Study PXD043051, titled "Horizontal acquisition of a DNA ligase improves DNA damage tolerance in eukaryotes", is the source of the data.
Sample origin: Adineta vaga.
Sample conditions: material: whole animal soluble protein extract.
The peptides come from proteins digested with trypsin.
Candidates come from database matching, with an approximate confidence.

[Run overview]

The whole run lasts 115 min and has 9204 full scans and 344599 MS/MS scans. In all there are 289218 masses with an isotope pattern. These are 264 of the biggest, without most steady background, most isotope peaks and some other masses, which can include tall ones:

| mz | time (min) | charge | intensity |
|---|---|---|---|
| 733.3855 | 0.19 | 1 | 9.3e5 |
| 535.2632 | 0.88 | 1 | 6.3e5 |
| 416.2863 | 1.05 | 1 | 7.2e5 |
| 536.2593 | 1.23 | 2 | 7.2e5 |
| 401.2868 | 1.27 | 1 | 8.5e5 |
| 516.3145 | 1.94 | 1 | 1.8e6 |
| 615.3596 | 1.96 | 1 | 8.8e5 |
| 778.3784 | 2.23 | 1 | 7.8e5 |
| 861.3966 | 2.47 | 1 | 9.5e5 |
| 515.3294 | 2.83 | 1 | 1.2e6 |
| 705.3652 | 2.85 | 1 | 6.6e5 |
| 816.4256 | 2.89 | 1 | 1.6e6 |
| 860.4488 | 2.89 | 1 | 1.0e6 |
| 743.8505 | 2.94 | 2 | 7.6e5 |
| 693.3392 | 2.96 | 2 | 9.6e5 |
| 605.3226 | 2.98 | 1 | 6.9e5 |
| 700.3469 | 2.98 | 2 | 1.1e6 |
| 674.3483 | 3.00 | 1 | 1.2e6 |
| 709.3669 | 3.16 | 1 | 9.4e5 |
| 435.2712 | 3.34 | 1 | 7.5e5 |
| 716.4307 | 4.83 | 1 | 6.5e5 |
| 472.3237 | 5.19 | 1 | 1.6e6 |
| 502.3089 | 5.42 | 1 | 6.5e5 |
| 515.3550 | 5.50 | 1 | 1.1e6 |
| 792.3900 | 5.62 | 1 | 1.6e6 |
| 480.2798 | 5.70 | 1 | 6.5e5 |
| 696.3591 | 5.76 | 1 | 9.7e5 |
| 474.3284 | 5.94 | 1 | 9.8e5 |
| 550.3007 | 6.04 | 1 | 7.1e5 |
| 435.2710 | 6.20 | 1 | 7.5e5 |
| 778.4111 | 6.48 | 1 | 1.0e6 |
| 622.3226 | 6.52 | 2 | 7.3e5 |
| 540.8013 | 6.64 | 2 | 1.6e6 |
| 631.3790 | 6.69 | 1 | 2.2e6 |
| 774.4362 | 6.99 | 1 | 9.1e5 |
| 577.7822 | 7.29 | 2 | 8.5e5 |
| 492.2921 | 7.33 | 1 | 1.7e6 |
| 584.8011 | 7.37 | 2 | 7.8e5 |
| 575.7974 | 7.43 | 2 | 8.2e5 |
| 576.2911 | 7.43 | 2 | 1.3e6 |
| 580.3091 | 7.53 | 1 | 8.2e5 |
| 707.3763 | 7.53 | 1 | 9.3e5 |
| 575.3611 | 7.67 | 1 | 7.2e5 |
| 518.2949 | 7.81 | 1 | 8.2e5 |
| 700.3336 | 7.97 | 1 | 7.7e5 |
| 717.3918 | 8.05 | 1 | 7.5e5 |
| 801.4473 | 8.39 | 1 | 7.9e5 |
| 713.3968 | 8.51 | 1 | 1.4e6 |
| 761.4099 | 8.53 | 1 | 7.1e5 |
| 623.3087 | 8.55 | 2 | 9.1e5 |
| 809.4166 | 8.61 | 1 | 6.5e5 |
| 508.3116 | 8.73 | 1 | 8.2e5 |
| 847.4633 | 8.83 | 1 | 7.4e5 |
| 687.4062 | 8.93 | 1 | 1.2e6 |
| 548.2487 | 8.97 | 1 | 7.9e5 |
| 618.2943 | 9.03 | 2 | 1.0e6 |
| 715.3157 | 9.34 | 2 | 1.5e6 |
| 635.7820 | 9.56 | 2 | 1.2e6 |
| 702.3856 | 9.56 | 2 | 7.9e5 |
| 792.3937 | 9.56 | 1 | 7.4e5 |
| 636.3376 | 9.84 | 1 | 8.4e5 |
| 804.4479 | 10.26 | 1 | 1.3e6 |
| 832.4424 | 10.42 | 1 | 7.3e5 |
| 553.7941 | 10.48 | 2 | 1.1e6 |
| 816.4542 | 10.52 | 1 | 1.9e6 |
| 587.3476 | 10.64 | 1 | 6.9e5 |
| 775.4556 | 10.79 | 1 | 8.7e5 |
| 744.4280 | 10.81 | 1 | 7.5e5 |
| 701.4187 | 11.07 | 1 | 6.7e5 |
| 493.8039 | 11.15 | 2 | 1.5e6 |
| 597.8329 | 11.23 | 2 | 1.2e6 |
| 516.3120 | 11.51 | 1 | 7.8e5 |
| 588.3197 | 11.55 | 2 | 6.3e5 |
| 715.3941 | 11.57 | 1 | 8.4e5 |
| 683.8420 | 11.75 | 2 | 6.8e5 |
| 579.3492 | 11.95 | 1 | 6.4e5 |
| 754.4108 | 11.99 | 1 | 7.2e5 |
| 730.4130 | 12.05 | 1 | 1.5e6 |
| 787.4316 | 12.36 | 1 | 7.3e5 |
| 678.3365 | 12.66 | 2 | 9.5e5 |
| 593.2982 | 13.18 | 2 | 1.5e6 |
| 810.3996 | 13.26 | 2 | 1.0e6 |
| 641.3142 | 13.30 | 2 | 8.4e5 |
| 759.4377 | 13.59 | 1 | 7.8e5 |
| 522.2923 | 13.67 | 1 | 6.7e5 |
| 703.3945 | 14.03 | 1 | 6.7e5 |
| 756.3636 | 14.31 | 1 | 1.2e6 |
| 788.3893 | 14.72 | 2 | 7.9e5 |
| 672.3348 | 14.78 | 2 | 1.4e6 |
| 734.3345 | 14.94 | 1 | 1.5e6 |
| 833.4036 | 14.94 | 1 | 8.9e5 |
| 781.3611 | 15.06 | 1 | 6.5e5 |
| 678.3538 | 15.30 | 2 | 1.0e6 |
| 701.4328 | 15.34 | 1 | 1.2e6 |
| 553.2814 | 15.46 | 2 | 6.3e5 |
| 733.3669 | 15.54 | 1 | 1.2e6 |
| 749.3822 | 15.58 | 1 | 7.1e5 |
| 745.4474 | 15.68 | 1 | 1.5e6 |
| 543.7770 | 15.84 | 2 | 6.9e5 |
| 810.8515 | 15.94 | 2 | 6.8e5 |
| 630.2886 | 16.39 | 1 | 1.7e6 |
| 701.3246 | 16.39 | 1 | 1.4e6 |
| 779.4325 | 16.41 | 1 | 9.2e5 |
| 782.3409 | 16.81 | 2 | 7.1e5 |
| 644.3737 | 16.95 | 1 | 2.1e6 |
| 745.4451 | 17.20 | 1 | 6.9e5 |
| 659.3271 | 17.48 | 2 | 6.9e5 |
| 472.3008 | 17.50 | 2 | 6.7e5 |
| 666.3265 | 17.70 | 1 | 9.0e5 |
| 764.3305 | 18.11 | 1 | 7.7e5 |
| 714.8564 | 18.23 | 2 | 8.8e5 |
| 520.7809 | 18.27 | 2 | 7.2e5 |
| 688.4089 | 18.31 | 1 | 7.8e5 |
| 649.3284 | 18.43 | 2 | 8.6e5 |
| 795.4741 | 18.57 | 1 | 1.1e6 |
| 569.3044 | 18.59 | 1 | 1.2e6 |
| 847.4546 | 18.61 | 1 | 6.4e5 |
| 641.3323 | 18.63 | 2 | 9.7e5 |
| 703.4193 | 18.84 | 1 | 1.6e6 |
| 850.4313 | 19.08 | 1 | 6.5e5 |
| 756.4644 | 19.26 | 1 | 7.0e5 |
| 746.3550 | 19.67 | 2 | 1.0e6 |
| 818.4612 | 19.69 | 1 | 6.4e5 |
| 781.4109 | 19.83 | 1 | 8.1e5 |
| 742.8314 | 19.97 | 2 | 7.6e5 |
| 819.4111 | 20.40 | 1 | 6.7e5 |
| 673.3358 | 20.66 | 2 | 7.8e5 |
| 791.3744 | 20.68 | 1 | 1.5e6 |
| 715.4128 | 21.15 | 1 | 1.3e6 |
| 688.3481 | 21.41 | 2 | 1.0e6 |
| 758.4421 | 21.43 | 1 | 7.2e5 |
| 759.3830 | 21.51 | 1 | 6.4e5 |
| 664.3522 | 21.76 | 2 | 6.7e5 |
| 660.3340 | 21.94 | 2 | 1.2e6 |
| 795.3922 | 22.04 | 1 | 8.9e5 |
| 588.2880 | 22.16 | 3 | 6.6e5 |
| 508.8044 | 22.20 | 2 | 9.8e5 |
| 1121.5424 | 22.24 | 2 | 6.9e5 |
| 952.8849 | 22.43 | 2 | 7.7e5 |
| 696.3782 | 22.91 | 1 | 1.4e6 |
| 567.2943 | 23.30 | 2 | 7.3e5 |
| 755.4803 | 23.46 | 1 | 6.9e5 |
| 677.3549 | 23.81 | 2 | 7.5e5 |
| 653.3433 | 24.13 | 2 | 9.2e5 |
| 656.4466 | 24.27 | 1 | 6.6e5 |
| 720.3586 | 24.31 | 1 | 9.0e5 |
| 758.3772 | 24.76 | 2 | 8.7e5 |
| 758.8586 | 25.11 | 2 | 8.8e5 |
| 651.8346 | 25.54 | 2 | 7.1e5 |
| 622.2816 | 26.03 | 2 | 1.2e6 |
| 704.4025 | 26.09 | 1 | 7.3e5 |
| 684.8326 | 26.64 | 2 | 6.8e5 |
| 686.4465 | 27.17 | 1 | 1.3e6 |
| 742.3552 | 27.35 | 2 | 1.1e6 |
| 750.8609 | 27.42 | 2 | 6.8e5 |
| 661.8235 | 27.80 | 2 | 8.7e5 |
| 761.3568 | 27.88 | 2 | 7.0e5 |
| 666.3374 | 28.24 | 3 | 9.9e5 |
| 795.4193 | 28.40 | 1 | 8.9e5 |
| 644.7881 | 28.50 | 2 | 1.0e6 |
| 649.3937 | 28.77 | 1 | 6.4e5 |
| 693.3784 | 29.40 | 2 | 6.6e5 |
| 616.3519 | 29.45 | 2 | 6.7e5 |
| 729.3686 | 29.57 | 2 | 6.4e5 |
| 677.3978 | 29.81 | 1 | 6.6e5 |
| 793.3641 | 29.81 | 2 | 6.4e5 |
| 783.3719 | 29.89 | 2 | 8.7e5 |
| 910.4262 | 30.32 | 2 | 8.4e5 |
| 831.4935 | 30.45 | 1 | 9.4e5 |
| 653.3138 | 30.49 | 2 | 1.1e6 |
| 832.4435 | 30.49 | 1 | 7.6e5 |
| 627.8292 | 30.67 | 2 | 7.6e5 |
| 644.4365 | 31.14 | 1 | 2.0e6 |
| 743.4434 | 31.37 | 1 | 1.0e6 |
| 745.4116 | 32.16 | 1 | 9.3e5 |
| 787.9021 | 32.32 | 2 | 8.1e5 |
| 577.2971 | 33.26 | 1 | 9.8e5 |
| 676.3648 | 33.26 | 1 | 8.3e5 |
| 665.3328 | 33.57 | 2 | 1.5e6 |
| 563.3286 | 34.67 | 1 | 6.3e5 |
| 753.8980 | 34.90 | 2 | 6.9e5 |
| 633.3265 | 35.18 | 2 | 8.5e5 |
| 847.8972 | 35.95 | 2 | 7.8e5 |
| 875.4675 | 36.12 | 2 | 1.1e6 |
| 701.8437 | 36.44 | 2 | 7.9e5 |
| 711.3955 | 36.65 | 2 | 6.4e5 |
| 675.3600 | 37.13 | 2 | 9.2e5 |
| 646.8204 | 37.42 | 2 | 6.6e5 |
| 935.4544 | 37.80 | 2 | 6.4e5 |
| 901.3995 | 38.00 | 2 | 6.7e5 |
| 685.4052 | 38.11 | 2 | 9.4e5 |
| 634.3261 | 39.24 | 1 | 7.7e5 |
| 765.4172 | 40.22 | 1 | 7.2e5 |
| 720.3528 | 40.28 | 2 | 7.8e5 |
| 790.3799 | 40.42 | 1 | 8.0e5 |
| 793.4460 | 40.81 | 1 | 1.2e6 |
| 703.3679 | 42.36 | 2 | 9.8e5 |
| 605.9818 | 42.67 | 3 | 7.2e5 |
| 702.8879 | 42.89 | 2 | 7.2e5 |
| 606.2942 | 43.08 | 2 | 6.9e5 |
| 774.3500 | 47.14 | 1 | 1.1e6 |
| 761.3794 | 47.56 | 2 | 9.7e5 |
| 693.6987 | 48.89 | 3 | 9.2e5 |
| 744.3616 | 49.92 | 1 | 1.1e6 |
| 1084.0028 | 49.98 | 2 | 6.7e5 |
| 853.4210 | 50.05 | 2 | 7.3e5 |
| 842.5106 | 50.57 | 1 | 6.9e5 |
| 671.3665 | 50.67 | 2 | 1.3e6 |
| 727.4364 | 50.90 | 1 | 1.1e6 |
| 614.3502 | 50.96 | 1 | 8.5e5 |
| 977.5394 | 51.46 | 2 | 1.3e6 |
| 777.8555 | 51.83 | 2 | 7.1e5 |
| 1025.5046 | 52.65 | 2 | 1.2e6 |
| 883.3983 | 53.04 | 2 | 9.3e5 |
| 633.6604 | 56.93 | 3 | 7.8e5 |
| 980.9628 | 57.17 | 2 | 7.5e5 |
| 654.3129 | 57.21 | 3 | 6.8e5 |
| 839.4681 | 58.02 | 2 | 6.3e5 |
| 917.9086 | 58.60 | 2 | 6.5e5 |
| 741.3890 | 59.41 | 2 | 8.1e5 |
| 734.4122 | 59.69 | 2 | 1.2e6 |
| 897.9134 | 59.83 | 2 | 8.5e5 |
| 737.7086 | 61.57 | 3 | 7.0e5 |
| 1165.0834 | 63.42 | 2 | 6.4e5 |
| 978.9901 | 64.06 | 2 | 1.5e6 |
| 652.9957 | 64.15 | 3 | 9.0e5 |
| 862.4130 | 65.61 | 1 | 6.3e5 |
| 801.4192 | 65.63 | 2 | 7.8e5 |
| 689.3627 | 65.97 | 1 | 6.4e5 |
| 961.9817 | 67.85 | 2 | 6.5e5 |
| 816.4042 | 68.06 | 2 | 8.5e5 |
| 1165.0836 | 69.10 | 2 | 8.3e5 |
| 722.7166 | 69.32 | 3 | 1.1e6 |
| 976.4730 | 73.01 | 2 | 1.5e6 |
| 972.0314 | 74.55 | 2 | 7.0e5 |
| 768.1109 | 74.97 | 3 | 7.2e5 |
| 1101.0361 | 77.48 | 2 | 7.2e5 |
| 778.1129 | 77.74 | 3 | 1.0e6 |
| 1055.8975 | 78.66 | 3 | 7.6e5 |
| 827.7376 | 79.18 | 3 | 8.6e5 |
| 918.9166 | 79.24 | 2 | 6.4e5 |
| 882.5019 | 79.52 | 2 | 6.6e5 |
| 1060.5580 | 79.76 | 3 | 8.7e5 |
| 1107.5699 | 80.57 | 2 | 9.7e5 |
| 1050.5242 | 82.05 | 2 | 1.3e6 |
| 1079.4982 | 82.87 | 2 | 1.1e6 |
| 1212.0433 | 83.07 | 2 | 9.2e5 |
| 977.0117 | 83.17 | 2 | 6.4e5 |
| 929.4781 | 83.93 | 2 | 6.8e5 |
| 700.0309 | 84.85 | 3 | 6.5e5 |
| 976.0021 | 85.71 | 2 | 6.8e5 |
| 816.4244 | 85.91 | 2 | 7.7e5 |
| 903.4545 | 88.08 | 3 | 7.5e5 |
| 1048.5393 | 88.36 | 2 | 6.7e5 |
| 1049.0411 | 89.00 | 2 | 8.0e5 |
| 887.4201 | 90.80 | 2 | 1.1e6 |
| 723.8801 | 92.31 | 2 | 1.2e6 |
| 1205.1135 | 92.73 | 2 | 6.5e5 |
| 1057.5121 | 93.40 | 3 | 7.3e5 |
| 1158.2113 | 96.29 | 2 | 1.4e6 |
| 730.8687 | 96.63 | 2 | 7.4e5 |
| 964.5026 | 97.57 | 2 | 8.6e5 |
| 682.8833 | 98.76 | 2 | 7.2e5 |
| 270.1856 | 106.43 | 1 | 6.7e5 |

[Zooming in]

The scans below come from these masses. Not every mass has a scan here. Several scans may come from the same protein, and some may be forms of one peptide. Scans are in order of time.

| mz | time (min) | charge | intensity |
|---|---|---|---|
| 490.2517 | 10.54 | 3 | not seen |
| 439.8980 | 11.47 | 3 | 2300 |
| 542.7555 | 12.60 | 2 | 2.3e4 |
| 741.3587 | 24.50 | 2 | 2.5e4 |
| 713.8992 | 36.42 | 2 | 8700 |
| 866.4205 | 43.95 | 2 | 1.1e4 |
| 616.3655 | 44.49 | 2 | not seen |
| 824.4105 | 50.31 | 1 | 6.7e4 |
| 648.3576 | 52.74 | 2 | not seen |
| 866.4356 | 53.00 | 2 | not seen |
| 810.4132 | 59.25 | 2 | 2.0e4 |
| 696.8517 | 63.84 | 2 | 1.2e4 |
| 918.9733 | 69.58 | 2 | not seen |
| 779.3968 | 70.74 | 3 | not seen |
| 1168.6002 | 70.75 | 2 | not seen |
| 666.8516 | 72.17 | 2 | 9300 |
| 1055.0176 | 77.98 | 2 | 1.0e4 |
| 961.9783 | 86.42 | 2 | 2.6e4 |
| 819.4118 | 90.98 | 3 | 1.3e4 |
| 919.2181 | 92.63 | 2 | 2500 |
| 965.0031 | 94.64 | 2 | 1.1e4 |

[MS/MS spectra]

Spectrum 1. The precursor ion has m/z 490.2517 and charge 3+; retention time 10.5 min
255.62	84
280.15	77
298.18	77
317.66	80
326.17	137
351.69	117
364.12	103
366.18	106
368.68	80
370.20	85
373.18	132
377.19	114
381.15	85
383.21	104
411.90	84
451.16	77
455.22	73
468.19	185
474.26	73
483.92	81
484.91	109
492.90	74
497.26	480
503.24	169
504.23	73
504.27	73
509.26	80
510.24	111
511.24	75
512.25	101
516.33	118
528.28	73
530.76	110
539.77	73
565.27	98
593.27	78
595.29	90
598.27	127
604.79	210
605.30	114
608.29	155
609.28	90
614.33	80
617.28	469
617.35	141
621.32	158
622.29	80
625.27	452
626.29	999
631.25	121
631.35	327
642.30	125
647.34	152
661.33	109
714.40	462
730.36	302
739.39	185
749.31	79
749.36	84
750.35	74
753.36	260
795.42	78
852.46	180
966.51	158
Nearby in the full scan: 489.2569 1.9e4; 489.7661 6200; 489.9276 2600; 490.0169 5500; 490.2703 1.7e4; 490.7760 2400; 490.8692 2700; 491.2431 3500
Peptide matches:
1. DLHHNLIENHAR | 99%
From: Uncharacterized protein (EDS130_LOCUS2280, A0A813P9G0, Adineta ricciae)
Fragment matches:
* 383.21 = y_3
* 497.26 = y_4
* 626.29 = y_5
* 739.39 = y_6
* 370.20 = y_6++
* 852.46 = y_7
* 966.51 = y_8
* 366.18 = b_3
* 503.24 = b_4
* 617.28 = b_5
* 730.36 = b_6
* 608.29 = y_5-H2O
* 609.28 = y_5-NH3
* 381.15 = internal ENH

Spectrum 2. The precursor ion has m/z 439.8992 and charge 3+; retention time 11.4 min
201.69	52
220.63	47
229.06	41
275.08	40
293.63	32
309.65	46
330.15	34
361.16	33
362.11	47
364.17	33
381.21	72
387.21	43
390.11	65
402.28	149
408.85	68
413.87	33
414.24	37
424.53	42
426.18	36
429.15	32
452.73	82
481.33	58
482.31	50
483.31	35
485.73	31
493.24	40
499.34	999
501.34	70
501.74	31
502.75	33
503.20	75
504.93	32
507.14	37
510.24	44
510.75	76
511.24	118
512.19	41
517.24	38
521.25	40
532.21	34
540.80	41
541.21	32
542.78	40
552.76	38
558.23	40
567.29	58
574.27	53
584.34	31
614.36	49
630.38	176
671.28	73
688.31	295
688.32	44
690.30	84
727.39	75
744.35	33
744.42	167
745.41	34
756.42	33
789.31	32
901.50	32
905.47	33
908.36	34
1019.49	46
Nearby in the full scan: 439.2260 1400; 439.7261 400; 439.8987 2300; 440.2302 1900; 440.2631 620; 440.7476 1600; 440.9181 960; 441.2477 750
Peptide matches:
1. GKLDC[Carbamidomethyl]NMPVKR | 99%
From: Small ribosomal subunit protein uS12m (EDS130_LOCUS9763, A0A815J8L8, Adineta ricciae)
Fragment matches:
* 402.28 = y_3
* 499.34 = y_4
* 630.38 = y_5
* 744.42 = y_6
* 452.73 = y_7++
* 1019.49 = y_8
* 510.24 = y_8++
* 414.24 = b_4
* 574.27 = b_5
* 688.31 = b_6
* 481.33 = y_4-H2O
* 482.31 = y_4-NH3
* 727.39 = y_6-NH3
* 671.28 = b_6-NH3
* 275.08 = internal C[Carbamidomethyl]N

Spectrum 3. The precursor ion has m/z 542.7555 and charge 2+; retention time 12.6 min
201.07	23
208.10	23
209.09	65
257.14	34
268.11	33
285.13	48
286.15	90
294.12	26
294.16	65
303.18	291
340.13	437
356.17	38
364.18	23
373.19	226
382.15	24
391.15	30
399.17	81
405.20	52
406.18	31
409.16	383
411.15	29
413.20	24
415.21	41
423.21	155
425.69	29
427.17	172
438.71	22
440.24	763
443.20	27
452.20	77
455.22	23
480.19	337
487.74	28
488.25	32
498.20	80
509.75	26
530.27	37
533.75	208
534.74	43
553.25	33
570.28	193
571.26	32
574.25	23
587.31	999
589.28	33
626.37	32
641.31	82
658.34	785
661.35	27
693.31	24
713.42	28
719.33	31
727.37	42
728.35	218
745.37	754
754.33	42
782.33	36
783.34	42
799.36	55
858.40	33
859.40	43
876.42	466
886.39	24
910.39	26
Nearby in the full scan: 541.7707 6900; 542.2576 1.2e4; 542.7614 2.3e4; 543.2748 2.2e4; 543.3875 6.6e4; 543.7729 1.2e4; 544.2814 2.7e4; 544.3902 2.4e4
Peptide matches:
1. ERD[Dehydrated]DFHQR | 40%
2. ERDD[Dehydrated]FHQR | 40%
3. E[Dehydrated]RDDFHQR | 5%
Positional isomers that this scan does not fully resolve.
From: Uncharacterized protein (EDS130_LOCUS2280, A0A813P9G0, Adineta ricciae)
Fragment matches (best match):
* 303.18 = y_2
* 440.24 = y_3
* 587.31 = y_4
* 294.16 = y_4++
* 799.36 = y_6
* 286.15 = b_2
* 498.20 = b_4
* 782.33 = b_6
* 910.39 = b_7
* 423.21 = y_3-NH3
* 570.28 = y_4-NH3
* 480.19 = b_4-H2O
* 754.33 = a_6
* 533.75 = precursor-H2O++

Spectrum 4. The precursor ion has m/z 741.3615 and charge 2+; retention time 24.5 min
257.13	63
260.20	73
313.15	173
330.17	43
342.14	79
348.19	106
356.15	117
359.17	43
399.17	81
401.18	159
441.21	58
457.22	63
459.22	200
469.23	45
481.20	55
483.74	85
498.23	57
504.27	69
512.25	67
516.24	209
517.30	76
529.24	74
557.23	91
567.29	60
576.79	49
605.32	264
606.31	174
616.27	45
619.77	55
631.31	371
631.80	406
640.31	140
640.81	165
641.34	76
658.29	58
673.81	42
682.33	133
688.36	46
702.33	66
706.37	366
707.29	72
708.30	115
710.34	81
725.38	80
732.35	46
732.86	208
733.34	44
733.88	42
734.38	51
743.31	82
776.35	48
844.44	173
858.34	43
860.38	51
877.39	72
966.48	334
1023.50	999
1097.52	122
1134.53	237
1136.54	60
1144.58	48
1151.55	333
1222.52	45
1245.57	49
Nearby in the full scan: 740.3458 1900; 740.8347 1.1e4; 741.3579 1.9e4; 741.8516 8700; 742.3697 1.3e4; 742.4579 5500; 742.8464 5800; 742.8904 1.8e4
Peptide matches:
1. TTQQGPYTTEDIK | 99%
From: a variant or close relative of Integrator complex subunit 11 (XAT740_LOCUS30019, A0A815F9I0, Adineta ricciae)
Fragment matches:
* 260.20 = y_2
* 504.27 = y_4
* 605.32 = y_5
* 706.37 = y_6
* 966.48 = y_8
* 483.74 = y_8++
* 1023.50 = y_9
* 512.25 = y_9++
* 1151.55 = y_10
* 640.31 = y_11++
* 459.22 = b_4
* 516.24 = b_5
* 776.35 = b_7
* 1222.52 = b_11
* 688.36 = y_6-H2O
* 1134.53 = y_10-NH3
* 567.29 = y_10-H2O++
* 631.31 = y_11-H2O++
* 631.80 = y_11-NH3++
* 682.33 = y_12-NH3++
* 313.15 = b_3-H2O
* 441.21 = b_4-H2O
* 498.23 = b_5-H2O
* 860.38 = b_8-NH3
* 732.35 = precursor-H2O++
* 732.86 = precursor-NH3++
* 257.13 = internal QQ
* 707.29 = internal PYTTED
* 640.81 = y_11++ iso1

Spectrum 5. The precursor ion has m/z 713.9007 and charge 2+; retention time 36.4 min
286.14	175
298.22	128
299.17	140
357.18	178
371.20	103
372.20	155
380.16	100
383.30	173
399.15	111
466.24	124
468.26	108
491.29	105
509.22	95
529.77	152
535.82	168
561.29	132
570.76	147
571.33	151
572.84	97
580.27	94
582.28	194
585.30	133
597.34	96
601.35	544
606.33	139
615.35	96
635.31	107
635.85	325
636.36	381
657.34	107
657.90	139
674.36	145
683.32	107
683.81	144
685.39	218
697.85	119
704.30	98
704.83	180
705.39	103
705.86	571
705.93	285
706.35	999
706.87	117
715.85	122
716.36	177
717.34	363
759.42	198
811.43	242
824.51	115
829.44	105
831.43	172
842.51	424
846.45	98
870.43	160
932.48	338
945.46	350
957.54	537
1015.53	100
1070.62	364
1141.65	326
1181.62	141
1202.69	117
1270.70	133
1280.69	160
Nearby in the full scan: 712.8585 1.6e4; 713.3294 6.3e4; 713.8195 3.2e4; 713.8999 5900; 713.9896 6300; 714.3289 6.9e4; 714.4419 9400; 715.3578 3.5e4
Peptide matches:
1. GVEAIDERPTLVK | 99%
From: Integrator complex subunit 11 (XAT740_LOCUS30019, A0A815F9I0, Adineta ricciae)
Fragment matches:
* 842.51 = y_7
* 957.54 = y_8
* 1070.62 = y_9
* 535.82 = y_9++
* 1141.65 = y_10
* 571.33 = y_10++
* 1270.70 = y_11
* 635.85 = y_11++
* 685.39 = y_12++
* 286.14 = b_3
* 357.18 = b_4
* 870.43 = b_8
* 1181.62 = b_11
* 1280.69 = b_12
* 824.51 = y_7-H2O
* 705.39 = precursor-NH3++
* 636.36 = y_11++ iso1

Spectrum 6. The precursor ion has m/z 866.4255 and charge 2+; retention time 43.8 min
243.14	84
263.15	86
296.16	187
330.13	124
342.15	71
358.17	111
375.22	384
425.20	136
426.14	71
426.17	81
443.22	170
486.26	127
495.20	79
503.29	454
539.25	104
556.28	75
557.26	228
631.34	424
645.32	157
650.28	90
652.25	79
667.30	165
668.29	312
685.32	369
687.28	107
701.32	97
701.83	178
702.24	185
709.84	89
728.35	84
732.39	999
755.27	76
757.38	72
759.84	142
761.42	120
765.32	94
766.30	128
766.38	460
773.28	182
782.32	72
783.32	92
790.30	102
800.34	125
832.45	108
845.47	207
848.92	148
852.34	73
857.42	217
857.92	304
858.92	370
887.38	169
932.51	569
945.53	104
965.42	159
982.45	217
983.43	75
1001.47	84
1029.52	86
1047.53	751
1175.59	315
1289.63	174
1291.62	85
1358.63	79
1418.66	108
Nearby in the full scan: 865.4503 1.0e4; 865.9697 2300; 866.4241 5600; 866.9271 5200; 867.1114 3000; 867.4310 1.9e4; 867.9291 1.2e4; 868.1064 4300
Peptide matches:
1. EALENQDSITQQLDK | 99%
From: Uncharacterized protein (XAT740_LOCUS31328, A0A815H6G5, Adineta ricciae)
Fragment matches:
* 375.22 = y_3
* 503.29 = y_4
* 631.34 = y_5
* 732.39 = y_6
* 845.47 = y_7
* 932.51 = y_8
* 1047.53 = y_9
* 1175.59 = y_10
* 1289.63 = y_11
* 645.32 = y_11++
* 1418.66 = y_12
* 709.84 = y_12++
* 766.38 = y_13++
* 443.22 = b_4
* 557.26 = b_5
* 685.32 = b_6
* 800.34 = b_7
* 887.38 = b_8
* 486.26 = y_4-NH3
* 1029.52 = y_9-H2O
* 701.32 = y_12-NH3++
* 757.38 = y_13-H2O++
* 296.16 = b_3-H2O
* 425.20 = b_4-H2O
* 539.25 = b_5-H2O
* 667.30 = b_6-H2O
* 668.29 = b_6-NH3
* 782.32 = b_7-H2O
* 783.32 = b_7-NH3
* 982.45 = b_9-H2O
* 983.43 = b_9-NH3
* 857.42 = precursor-H2O++
* 857.92 = precursor-NH3++
* 358.17 = internal TQQ

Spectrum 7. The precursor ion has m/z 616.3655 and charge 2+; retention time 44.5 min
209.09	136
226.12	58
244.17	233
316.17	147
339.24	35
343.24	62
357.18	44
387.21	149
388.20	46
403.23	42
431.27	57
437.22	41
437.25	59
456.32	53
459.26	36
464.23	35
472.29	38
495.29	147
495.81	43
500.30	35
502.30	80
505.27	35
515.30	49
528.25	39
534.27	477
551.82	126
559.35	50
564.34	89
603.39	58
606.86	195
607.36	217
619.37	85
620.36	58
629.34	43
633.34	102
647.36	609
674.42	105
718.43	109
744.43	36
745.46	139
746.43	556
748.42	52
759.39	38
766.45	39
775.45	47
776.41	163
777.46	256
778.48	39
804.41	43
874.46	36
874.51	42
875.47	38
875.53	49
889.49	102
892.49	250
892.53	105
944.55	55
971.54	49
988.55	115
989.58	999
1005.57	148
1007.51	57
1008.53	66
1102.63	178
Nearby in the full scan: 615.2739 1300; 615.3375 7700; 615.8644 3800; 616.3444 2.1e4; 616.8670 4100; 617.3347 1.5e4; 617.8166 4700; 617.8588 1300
Peptide matches:
1. NKPFAAFIVPK | 99%
From: Methyltransferase type 11 domain-containing protein (EDS130_LOCUS459, A0A813MMP6, Adineta ricciae)
Fragment matches:
* 244.17 = y_2
* 343.24 = y_3
* 456.32 = y_4
* 603.39 = y_5
* 674.42 = y_6
* 745.46 = y_7
* 892.53 = y_8
* 989.58 = y_9
* 495.29 = y_9++
* 559.35 = y_10++
* 629.34 = b_6
* 776.41 = b_7
* 889.49 = b_8
* 988.55 = b_9
* 226.12 = b_2-NH3
* 759.39 = b_7-NH3
* 971.54 = b_9-NH3
* 748.42 = a_7
* 607.36 = precursor-H2O++
* 316.17 = internal PFA
* 387.21 = internal PFAA
* 403.23 = internal AAFI
* 431.27 = internal AFIV
* 437.22 = internal FAAF
* 534.27 = internal PFAAF
* 647.36 = internal PFAAFI

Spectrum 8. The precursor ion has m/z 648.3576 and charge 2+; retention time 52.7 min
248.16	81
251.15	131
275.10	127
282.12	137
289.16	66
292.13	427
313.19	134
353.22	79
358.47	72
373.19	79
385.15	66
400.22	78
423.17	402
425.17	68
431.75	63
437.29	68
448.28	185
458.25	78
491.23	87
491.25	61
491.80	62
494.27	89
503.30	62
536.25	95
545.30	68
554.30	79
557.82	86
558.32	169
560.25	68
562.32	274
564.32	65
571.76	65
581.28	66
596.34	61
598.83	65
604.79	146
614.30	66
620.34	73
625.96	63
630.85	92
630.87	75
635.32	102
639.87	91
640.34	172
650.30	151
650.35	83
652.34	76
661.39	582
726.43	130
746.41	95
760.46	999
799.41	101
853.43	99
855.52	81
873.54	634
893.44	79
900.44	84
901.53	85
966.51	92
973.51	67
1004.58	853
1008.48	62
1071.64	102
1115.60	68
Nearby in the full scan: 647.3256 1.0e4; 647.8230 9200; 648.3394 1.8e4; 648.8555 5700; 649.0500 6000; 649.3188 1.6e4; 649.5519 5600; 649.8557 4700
Peptide matches:
1. YQMIVVNSLTK | 99%
From: Methyltransferase type 11 domain-containing protein (EDS130_LOCUS459, A0A813MMP6, Adineta ricciae)
Fragment matches:
* 248.16 = y_2
* 448.28 = y_4
* 562.32 = y_5
* 661.39 = y_6
* 760.46 = y_7
* 873.54 = y_8
* 1004.58 = y_9
* 292.13 = b_2
* 423.17 = b_3
* 536.25 = b_4
* 635.32 = b_5
* 545.30 = y_5-NH3
* 855.52 = y_8-H2O
* 494.27 = y_9-NH3++
* 1115.60 = y_10-NH3
* 557.82 = y_10-H2O++
* 558.32 = y_10-NH3++
* 275.10 = b_2-NH3
* 313.19 = internal VVN
* 400.22 = internal VVNS

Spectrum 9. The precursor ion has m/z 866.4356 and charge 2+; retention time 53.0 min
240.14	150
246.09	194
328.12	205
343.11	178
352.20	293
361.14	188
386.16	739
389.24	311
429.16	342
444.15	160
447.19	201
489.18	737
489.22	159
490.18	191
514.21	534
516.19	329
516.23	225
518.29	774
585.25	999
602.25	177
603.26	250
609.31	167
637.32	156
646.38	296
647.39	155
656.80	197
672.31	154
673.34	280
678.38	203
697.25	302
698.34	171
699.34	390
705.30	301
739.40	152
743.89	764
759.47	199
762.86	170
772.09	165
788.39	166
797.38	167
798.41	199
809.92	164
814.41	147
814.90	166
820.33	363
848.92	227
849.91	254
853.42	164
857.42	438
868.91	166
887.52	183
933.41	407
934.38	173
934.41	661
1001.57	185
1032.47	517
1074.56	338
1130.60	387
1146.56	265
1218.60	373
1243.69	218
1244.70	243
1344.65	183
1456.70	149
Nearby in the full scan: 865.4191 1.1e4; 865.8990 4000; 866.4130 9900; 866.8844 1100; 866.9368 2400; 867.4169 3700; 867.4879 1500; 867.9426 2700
Peptide matches: unknown

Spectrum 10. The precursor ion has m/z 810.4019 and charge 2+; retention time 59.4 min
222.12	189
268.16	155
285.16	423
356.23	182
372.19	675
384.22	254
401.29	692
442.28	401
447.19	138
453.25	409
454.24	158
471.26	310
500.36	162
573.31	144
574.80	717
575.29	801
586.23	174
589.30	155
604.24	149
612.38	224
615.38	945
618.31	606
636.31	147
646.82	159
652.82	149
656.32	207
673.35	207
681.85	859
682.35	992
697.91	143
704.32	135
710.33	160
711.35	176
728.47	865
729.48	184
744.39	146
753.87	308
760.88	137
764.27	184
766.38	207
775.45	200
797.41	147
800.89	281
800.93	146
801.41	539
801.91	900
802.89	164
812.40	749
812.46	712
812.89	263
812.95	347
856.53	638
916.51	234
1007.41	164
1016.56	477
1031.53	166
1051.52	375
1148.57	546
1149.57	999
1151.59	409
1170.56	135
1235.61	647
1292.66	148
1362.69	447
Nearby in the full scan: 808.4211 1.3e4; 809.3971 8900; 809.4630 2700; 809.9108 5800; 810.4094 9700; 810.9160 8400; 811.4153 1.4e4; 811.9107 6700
Peptide matches:
1. LSDC[Carbamidomethyl]QC[Carbamidomethyl]QIDVLLR | 99%
From: Uncharacterized protein (EDS130_LOCUS2280, A0A813P9G0, Adineta ricciae)
Fragment matches:
* 401.29 = y_3
* 500.36 = y_4
* 615.38 = y_5
* 728.47 = y_6
* 856.53 = y_7
* 1016.56 = y_8
* 652.82 = y_10++
* 710.33 = y_11++
* 753.87 = y_12++
* 604.24 = b_5
* 764.27 = b_6
* 586.23 = b_5-H2O
* 801.41 = precursor-H2O++
* 801.91 = precursor-H2O++ iso1

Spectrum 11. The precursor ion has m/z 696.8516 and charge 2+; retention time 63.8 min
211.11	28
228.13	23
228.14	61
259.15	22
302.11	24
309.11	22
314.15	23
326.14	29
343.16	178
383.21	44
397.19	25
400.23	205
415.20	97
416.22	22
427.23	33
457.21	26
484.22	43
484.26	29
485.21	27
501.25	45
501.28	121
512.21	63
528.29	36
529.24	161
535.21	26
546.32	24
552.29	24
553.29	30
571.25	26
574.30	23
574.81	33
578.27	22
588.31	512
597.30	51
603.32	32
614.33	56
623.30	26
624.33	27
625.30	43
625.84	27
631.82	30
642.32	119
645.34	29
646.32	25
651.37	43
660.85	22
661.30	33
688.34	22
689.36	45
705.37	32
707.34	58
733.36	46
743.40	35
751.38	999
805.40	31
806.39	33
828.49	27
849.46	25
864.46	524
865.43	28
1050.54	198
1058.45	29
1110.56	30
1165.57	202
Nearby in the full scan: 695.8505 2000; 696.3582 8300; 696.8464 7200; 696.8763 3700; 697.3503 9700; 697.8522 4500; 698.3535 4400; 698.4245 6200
Peptide matches:
1. NLDWLYSTPAGR | 99%
From: Methyltransferase type 11 domain-containing protein (EDS130_LOCUS459, A0A813MMP6, Adineta ricciae)
Fragment matches:
* 400.23 = y_4
* 501.28 = y_5
* 588.31 = y_6
* 751.38 = y_7
* 864.46 = y_8
* 1050.54 = y_9
* 1165.57 = y_10
* 228.14 = b_2
* 343.16 = b_3
* 529.24 = b_4
* 642.32 = b_5
* 805.40 = b_6
* 383.21 = y_4-NH3
* 484.26 = y_5-NH3
* 733.36 = y_7-H2O
* 211.11 = b_2-NH3
* 326.14 = b_3-NH3
* 512.21 = b_4-NH3
* 625.30 = b_5-NH3
* 501.25 = a_4
* 614.33 = a_5
* 688.34 = precursor-NH3++
* 302.11 = internal DW
* 415.20 = internal LDW

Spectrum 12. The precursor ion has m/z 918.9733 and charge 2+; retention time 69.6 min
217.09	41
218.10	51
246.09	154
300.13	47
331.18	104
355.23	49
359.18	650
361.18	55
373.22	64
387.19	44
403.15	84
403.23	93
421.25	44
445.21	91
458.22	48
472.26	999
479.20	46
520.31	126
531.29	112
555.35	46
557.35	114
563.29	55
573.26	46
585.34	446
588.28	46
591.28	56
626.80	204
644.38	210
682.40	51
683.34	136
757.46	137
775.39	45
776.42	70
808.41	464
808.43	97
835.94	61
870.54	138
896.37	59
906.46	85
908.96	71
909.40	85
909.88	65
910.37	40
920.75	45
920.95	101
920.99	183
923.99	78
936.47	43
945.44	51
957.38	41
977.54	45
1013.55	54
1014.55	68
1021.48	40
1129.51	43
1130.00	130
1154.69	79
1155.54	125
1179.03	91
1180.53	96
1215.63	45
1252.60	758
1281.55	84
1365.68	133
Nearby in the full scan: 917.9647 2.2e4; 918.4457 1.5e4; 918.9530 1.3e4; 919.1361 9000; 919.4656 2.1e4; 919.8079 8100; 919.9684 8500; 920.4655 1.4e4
Peptide matches:
1. NMIIIPGYC[Carbamidomethyl]VANTVGSK | 90%
From: Integrator complex subunit 11 (XAT740_LOCUS30019, A0A815F9I0, Adineta ricciae)
Fragment matches:
* 1155.54 = y_11
* 1252.60 = y_12
* 626.80 = y_12++
* 1365.68 = y_13
* 683.34 = y_13++
* 246.09 = b_2
* 359.18 = b_3
* 472.26 = b_4
* 585.34 = b_5
* 682.40 = b_6
* 218.10 = a_2
* 331.18 = a_3
* 557.35 = a_5

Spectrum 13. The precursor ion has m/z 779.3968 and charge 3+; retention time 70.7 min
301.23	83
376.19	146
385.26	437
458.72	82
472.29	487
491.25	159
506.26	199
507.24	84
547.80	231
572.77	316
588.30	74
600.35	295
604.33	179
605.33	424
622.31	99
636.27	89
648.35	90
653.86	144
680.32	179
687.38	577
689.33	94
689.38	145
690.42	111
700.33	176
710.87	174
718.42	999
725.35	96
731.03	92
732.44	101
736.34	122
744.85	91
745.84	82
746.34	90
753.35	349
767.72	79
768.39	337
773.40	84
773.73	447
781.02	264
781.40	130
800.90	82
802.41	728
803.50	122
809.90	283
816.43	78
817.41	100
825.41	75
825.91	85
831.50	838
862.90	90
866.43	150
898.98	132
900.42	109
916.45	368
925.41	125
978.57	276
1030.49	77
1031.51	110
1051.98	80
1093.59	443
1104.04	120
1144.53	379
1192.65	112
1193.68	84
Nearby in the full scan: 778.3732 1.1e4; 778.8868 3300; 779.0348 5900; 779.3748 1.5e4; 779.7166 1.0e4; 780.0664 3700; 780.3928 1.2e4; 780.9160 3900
Peptide matches:
1. VKYDVIIFDVNNNDSQSPLR | 99%
From: Methyltransferase type 11 domain-containing protein (EDS130_LOCUS459, A0A813MMP6, Adineta ricciae)
Fragment matches:
* 385.26 = y_3
* 472.29 = y_4
* 600.35 = y_5
* 687.38 = y_6
* 802.41 = y_7
* 916.45 = y_8
* 458.72 = y_8++
* 1030.49 = y_9
* 1144.53 = y_10
* 572.77 = y_10++
* 622.31 = y_11++
* 753.35 = y_13++
* 809.90 = y_14++
* 866.43 = y_15++
* 506.26 = b_4
* 605.33 = b_5
* 718.42 = b_6
* 831.50 = b_7
* 978.57 = b_8
* 1093.59 = b_9
* 1192.65 = b_10
* 653.86 = b_11++
* 710.87 = b_12++
* 825.41 = b_14++
* 507.24 = y_9-NH3++
* 744.85 = y_13-NH3++
* 800.90 = y_14-H2O++
* 588.30 = b_5-NH3
* 690.42 = a_6
* 803.50 = a_7
* 773.40 = precursor-H2O+++
* 773.73 = precursor-NH3+++
* 376.19 = internal IFD
* 491.25 = internal YDVI

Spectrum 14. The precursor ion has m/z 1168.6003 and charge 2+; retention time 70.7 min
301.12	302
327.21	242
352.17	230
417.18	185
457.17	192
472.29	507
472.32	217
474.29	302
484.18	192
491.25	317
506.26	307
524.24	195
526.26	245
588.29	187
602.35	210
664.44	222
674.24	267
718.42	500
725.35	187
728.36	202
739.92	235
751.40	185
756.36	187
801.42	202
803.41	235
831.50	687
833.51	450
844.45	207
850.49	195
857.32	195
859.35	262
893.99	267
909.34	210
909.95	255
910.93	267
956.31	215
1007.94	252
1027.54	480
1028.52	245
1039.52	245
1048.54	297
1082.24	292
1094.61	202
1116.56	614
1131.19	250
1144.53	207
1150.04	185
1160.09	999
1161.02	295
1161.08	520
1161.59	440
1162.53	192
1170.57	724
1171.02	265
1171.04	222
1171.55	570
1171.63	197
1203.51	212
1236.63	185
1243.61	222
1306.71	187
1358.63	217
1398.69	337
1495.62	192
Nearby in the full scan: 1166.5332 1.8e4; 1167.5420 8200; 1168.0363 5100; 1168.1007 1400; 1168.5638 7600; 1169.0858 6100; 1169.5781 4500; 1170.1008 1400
The same neutral mass as scan 13, in a different charge state and at about the same time. The peaks in common include scan 13's b_4, b_6, b_7, y_4 and y_10.
Peptide matches:
1. VKYDVIIFDVNNNDSQSPLR | 90%
From: Methyltransferase type 11 domain-containing protein (EDS130_LOCUS459, A0A813MMP6, Adineta ricciae)
Fragment matches:
* 472.29 = y_4
* 1144.53 = y_10
* 1243.61 = y_11
* 1358.63 = y_12
* 506.26 = b_4
* 718.42 = b_6
* 831.50 = b_7
* 1306.71 = b_11
* 1160.09 = precursor-NH3++

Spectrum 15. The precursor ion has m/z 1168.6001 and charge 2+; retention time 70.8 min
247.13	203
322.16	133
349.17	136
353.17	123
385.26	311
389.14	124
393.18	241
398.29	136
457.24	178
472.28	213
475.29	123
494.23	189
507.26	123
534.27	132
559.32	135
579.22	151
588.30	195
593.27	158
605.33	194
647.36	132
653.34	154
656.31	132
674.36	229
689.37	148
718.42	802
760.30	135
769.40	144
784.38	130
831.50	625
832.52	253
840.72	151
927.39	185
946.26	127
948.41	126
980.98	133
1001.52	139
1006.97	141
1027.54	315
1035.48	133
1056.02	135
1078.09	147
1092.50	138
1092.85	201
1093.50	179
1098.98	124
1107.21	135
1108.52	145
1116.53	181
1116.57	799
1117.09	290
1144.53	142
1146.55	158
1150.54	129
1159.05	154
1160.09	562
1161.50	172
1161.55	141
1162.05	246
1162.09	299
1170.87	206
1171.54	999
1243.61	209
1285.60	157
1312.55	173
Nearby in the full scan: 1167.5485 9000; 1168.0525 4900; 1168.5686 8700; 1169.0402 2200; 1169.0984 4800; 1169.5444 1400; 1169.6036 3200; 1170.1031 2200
Same precursor as scan 14 and at about the same time. Recurring here: scan 14's b_6, b_7, y_10 and y_11.
Peptide matches:
1. VKYDVIIFDVNNNDSQSPLR | 90%
From: Methyltransferase type 11 domain-containing protein (EDS130_LOCUS459, A0A813MMP6, Adineta ricciae)
Fragment matches:
* 385.26 = y_3
* 1144.53 = y_10
* 1243.61 = y_11
* 605.33 = b_5
* 718.42 = b_6
* 831.50 = b_7
* 588.30 = b_5-NH3
* 1160.09 = precursor-NH3++

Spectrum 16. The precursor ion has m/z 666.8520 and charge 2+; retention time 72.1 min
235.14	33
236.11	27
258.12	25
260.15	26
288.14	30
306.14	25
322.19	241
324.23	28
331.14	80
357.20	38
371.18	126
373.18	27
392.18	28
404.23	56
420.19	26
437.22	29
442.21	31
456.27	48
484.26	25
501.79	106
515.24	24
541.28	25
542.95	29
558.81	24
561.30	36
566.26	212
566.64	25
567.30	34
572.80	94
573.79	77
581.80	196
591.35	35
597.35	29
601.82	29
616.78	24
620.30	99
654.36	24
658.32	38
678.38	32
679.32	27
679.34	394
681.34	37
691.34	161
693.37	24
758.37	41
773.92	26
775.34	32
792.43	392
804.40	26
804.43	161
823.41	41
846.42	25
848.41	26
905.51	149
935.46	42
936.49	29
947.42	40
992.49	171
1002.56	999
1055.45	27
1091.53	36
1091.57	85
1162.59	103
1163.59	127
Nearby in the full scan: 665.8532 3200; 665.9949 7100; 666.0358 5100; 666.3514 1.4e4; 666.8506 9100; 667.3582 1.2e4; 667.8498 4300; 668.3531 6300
Peptide matches:
1. AVC[Carbamidomethyl]PLLLEDFR | 99%
From: Integrator complex subunit 11 (XAT740_LOCUS30019, A0A815F9I0, Adineta ricciae)
Fragment matches:
* 322.19 = y_2
* 437.22 = y_3
* 566.26 = y_4
* 679.34 = y_5
* 792.43 = y_6
* 905.51 = y_7
* 1002.56 = y_8
* 501.79 = y_8++
* 1162.59 = y_9
* 581.80 = y_9++
* 331.14 = b_3
* 541.28 = b_5
* 654.36 = b_6
* 420.19 = y_3-NH3
* 572.80 = y_9-H2O++
* 324.23 = internal PLL
* 371.18 = internal C[Carbamidomethyl]PL
* 484.26 = internal C[Carbamidomethyl]PLL
* 1163.59 = y_9 iso1

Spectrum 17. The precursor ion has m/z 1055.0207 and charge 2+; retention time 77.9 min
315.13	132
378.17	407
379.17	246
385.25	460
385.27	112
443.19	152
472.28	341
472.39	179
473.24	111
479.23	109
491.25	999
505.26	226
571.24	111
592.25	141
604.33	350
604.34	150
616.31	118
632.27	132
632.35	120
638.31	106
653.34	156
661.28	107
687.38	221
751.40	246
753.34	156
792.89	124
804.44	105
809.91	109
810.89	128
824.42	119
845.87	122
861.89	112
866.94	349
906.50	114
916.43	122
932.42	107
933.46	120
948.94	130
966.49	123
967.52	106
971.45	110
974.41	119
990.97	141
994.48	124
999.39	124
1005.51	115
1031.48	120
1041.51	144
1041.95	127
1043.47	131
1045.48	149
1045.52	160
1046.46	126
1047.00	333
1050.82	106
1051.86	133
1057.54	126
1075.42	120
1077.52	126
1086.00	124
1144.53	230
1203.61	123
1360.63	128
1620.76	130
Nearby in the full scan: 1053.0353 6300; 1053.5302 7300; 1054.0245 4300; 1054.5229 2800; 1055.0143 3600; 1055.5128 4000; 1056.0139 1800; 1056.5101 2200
Against scan 13, the neutral mass is about 227.14 Da lighter. The peaks in common include scan 13's y_3, y_4, y_6, y_8, y_10 and y_13++.
Peptide matches:
1. YDVIIFDVNNNDSQSPLR | 99%
From: Methyltransferase type 11 domain-containing protein (EDS130_LOCUS459, A0A813MMP6, Adineta ricciae)
Fragment matches:
* 385.25 = y_3
* 472.28 = y_4
* 687.38 = y_6
* 916.43 = y_8
* 1144.53 = y_10
* 753.34 = y_13++
* 378.17 = b_3
* 491.25 = b_4
* 604.33 = b_5
* 751.40 = b_6
* 473.24 = b_4-H2O

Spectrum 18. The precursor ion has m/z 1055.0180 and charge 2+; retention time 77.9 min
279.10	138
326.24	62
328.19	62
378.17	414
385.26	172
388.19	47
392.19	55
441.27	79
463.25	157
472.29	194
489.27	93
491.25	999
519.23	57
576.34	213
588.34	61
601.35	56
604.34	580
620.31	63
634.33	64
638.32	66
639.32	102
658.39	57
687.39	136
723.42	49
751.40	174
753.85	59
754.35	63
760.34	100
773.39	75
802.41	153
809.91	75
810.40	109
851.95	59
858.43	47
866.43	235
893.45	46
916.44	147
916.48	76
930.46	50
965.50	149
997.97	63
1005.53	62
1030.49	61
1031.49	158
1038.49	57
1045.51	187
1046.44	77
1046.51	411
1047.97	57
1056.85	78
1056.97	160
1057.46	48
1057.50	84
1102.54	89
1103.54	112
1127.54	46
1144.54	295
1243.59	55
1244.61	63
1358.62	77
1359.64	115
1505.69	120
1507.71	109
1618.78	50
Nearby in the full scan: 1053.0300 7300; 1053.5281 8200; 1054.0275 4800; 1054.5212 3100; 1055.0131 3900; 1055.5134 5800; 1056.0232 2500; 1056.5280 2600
The same precursor as scan 17 and at about the same time. The peaks in common include that scan's b_4, b_5, b_6, y_3, y_4, y_6, y_8 and y_10.
Peptide matches:
1. YDVIIFDVNNNDSQSPLR | 99%
From: Methyltransferase type 11 domain-containing protein (EDS130_LOCUS459, A0A813MMP6, Adineta ricciae)
Fragment matches:
* 385.26 = y_3
* 472.29 = y_4
* 687.39 = y_6
* 802.41 = y_7
* 916.44 = y_8
* 1030.49 = y_9
* 1144.54 = y_10
* 1243.59 = y_11
* 1358.62 = y_12
* 1505.69 = y_13
* 1618.78 = y_14
* 809.91 = y_14++
* 279.10 = b_2
* 378.17 = b_3
* 491.25 = b_4
* 604.34 = b_5
* 751.40 = b_6
* 866.43 = b_7
* 965.50 = b_8
* 576.34 = a_5
* 1046.51 = precursor-NH3++
* 326.24 = internal VII
* 328.19 = internal DVI
* 441.27 = internal DVII
* 489.27 = internal IIFD
* 1244.61 = y_11 iso1
* 1359.64 = y_12 iso1

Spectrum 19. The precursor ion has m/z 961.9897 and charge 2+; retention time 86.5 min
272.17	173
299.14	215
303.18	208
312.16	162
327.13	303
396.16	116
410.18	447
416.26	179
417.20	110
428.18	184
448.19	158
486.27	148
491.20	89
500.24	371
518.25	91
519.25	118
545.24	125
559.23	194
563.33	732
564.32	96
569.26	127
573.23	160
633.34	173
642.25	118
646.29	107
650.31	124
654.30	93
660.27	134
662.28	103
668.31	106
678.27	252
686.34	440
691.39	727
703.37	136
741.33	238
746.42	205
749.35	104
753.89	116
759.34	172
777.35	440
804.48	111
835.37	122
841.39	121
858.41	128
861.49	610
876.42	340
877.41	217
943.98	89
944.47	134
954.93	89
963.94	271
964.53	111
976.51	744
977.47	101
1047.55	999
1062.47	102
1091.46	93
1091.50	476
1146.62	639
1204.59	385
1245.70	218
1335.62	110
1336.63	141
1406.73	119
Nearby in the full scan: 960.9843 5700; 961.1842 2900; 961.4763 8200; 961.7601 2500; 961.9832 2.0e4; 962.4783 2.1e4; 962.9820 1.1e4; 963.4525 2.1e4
Peptide matches:
1. DTLSTC[Carbamidomethyl]VVADGIQFLQR | 99%
From: Methyltransferase type 11 domain-containing protein (EDS130_LOCUS459, A0A813MMP6, Adineta ricciae)
Fragment matches:
* 303.18 = y_2
* 416.26 = y_3
* 563.33 = y_4
* 691.39 = y_5
* 804.48 = y_6
* 861.49 = y_7
* 976.51 = y_8
* 1047.55 = y_9
* 1146.62 = y_10
* 1245.70 = y_11
* 703.37 = y_12++
* 753.89 = y_13++
* 417.20 = b_4
* 518.25 = b_5
* 678.27 = b_6
* 777.35 = b_7
* 876.42 = b_8
* 1062.47 = b_10
* 312.16 = b_3-H2O
* 500.24 = b_5-H2O
* 660.27 = b_6-H2O
* 759.34 = b_7-H2O
* 858.41 = b_8-H2O
* 749.35 = a_7
* 448.19 = internal STC[Carbamidomethyl]V

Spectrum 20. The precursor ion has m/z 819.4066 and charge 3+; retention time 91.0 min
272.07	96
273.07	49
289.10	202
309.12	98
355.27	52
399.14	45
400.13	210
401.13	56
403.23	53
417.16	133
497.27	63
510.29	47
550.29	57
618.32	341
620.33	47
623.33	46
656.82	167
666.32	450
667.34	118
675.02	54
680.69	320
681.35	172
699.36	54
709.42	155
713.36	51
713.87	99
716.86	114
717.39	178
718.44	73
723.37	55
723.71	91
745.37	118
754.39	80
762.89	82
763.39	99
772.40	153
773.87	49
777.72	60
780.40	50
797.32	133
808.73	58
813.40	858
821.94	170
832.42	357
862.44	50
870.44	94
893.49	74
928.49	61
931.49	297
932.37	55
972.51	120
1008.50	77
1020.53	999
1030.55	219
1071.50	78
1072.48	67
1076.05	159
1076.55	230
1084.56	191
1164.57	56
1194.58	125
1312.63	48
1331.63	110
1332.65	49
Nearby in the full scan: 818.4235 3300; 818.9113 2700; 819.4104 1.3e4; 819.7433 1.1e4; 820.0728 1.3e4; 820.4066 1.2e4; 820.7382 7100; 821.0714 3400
Peptide matches:
1. QC[Carbamidomethyl]QPSNVVLVHGEDLVMDFLR | 99%
From: a variant or close relative of Integrator complex subunit 11 (XAT740_LOCUS30019, A0A815F9I0, Adineta ricciae)
Fragment matches:
* 550.29 = y_4
* 681.35 = y_5
* 780.40 = y_6
* 893.49 = y_7
* 1008.50 = y_8
* 1194.58 = y_10
* 1331.63 = y_11
* 666.32 = y_11++
* 772.40 = y_13++
* 821.94 = y_14++
* 928.49 = y_16++
* 1020.53 = y_18++
* 680.69 = y_18+++
* 1084.56 = y_19++
* 723.37 = y_19+++
* 1164.57 = y_20++
* 289.10 = b_2
* 417.16 = b_3
* 763.39 = y_6-NH3
* 1076.05 = y_19-NH3++
* 272.07 = b_2-NH3
* 399.14 = b_3-H2O
* 400.13 = b_3-NH3
* 797.32 = b_7-NH3
* 813.40 = precursor-H2O+++
* 497.27 = internal PSNVV
* 1076.55 = y_19-NH3++ iso1

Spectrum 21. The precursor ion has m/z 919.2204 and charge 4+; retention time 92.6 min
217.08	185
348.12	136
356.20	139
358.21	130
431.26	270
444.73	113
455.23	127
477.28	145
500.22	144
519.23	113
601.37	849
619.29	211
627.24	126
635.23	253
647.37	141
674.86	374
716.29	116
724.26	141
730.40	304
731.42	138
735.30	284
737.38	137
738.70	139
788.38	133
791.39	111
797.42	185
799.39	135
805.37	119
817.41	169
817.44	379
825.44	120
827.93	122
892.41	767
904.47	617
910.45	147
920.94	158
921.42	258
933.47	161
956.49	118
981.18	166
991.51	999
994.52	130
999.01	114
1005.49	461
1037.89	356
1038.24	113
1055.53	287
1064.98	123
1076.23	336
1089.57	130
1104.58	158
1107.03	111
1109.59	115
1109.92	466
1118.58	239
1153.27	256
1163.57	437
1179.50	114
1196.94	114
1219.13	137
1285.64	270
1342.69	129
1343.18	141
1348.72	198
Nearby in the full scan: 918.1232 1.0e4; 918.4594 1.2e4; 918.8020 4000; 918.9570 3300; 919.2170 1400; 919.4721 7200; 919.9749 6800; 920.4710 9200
Peptide matches: unidentified

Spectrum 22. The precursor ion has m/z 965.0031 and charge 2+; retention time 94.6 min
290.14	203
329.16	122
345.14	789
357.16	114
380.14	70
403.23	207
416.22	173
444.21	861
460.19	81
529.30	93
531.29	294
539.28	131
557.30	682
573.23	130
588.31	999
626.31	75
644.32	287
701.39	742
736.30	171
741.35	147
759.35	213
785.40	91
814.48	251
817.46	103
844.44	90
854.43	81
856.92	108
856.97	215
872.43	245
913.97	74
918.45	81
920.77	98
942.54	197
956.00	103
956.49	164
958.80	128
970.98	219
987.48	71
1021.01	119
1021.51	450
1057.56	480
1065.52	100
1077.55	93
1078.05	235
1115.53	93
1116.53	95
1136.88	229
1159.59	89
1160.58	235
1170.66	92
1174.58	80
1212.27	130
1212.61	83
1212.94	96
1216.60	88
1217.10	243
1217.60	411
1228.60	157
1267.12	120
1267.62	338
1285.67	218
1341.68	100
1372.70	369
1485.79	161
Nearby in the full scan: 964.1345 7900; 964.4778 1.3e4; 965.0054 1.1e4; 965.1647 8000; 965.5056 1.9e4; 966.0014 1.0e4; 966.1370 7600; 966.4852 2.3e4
Peptide matches:
1. SEQVLSDIDQILGQIDR | 99%
From: Methyltransferase type 11 domain-containing protein (EDS130_LOCUS459, A0A813MMP6, Adineta ricciae)
Fragment matches:
* 290.14 = y_2
* 403.23 = y_3
* 531.29 = y_4
* 588.31 = y_5
* 701.39 = y_6
* 814.48 = y_7
* 942.54 = y_8
* 1057.56 = y_9
* 1170.66 = y_10
* 1285.67 = y_11
* 1372.70 = y_12
* 1485.79 = y_13
* 856.97 = y_15++
* 345.14 = b_3
* 444.21 = b_4
* 557.30 = b_5
* 644.32 = b_6
* 759.35 = b_7
* 872.43 = b_8
* 987.48 = b_9
* 1115.53 = b_10
* 1228.60 = b_11
* 1341.68 = b_12
* 539.28 = b_5-H2O
* 626.31 = b_6-H2O
* 741.35 = b_7-H2O
* 854.43 = b_8-H2O
* 416.22 = a_4
* 529.30 = a_5
* 844.44 = a_8
* 956.00 = precursor-H2O++
* 956.49 = precursor-NH3++
* 1116.53 = b_10 iso1

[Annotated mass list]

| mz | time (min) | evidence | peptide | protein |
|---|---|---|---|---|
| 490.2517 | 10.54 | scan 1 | DLHHNLIENHAR | Uncharacterized protein (A0A813P9G0) |
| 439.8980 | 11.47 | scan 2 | GKLDC[Carbamidomethyl]NMPVKR | Small ribosomal subunit protein uS12m (A0A815J8L8) |
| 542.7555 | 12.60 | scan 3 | ERD[Dehydrated]DFHQR (site uncertain) | Uncharacterized protein (A0A813P9G0) |
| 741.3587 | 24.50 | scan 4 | TTQQGPYTTEDIK | a variant or close relative of Integrator complex subunit 11 (A0A815F9I0) |
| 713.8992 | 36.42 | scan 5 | GVEAIDERPTLVK | Integrator complex subunit 11 (A0A815F9I0) |
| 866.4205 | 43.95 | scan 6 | EALENQDSITQQLDK | Uncharacterized protein (A0A815H6G5) |
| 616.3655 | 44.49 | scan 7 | NKPFAAFIVPK | Methyltransferase type 11 domain-containing protein (A0A813MMP6) |
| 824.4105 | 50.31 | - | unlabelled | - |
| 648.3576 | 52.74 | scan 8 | YQMIVVNSLTK | Methyltransferase type 11 domain-containing protein (A0A813MMP6) |
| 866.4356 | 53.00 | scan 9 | unlabelled | - |
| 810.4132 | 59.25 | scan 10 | LSDC[Carbamidomethyl]QC[Carbamidomethyl]QIDVLLR | Uncharacterized protein (A0A813P9G0) |
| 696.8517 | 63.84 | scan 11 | NLDWLYSTPAGR | Methyltransferase type 11 domain-containing protein (A0A813MMP6) |
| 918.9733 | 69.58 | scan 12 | NMIIIPGYC[Carbamidomethyl]VANTVGSK | Integrator complex subunit 11 (A0A815F9I0) |
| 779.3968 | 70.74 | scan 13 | VKYDVIIFDVNNNDSQSPLR | Methyltransferase type 11 domain-containing protein (A0A813MMP6) |
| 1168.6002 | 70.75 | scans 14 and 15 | VKYDVIIFDVNNNDSQSPLR | Methyltransferase type 11 domain-containing protein (A0A813MMP6) |
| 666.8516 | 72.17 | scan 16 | AVC[Carbamidomethyl]PLLLEDFR | Integrator complex subunit 11 (A0A815F9I0) |
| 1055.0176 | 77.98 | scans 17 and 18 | YDVIIFDVNNNDSQSPLR | Methyltransferase type 11 domain-containing protein (A0A813MMP6) |
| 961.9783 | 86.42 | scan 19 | DTLSTC[Carbamidomethyl]VVADGIQFLQR | Methyltransferase type 11 domain-containing protein (A0A813MMP6) |
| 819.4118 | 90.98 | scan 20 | QC[Carbamidomethyl]QPSNVVLVHGEDLVMDFLR | a variant or close relative of Integrator complex subunit 11 (A0A815F9I0) |
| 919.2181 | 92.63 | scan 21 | unlabelled | - |
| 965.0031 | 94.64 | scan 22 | SEQVLSDIDQILGQIDR | Methyltransferase type 11 domain-containing protein (A0A813MMP6) |

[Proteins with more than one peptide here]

- Scans 1, 3 and 10: 3 peptides of Uncharacterized protein (EDS130_LOCUS2280, A0A813P9G0, Adineta ricciae). These scans cover residues 1049-1056, 4638-4650 and 5036-5047 of its 5129 residues.
- Scans 4, 5, 12, 16 and 20: 5 peptides of Integrator complex subunit 11 (XAT740_LOCUS30019, A0A815F9I0, Adineta ricciae) or of its close relatives.
- Scans 7, 8, 11, 13, 14, 15, 17, 18, 19 and 22: 7 peptides of Methyltransferase type 11 domain-containing protein (EDS130_LOCUS459, A0A813MMP6, Adineta ricciae). These scans cover residues 132-148, 276-286, 289-299, 302-313, 505-521 and 527-546 of its 652 residues.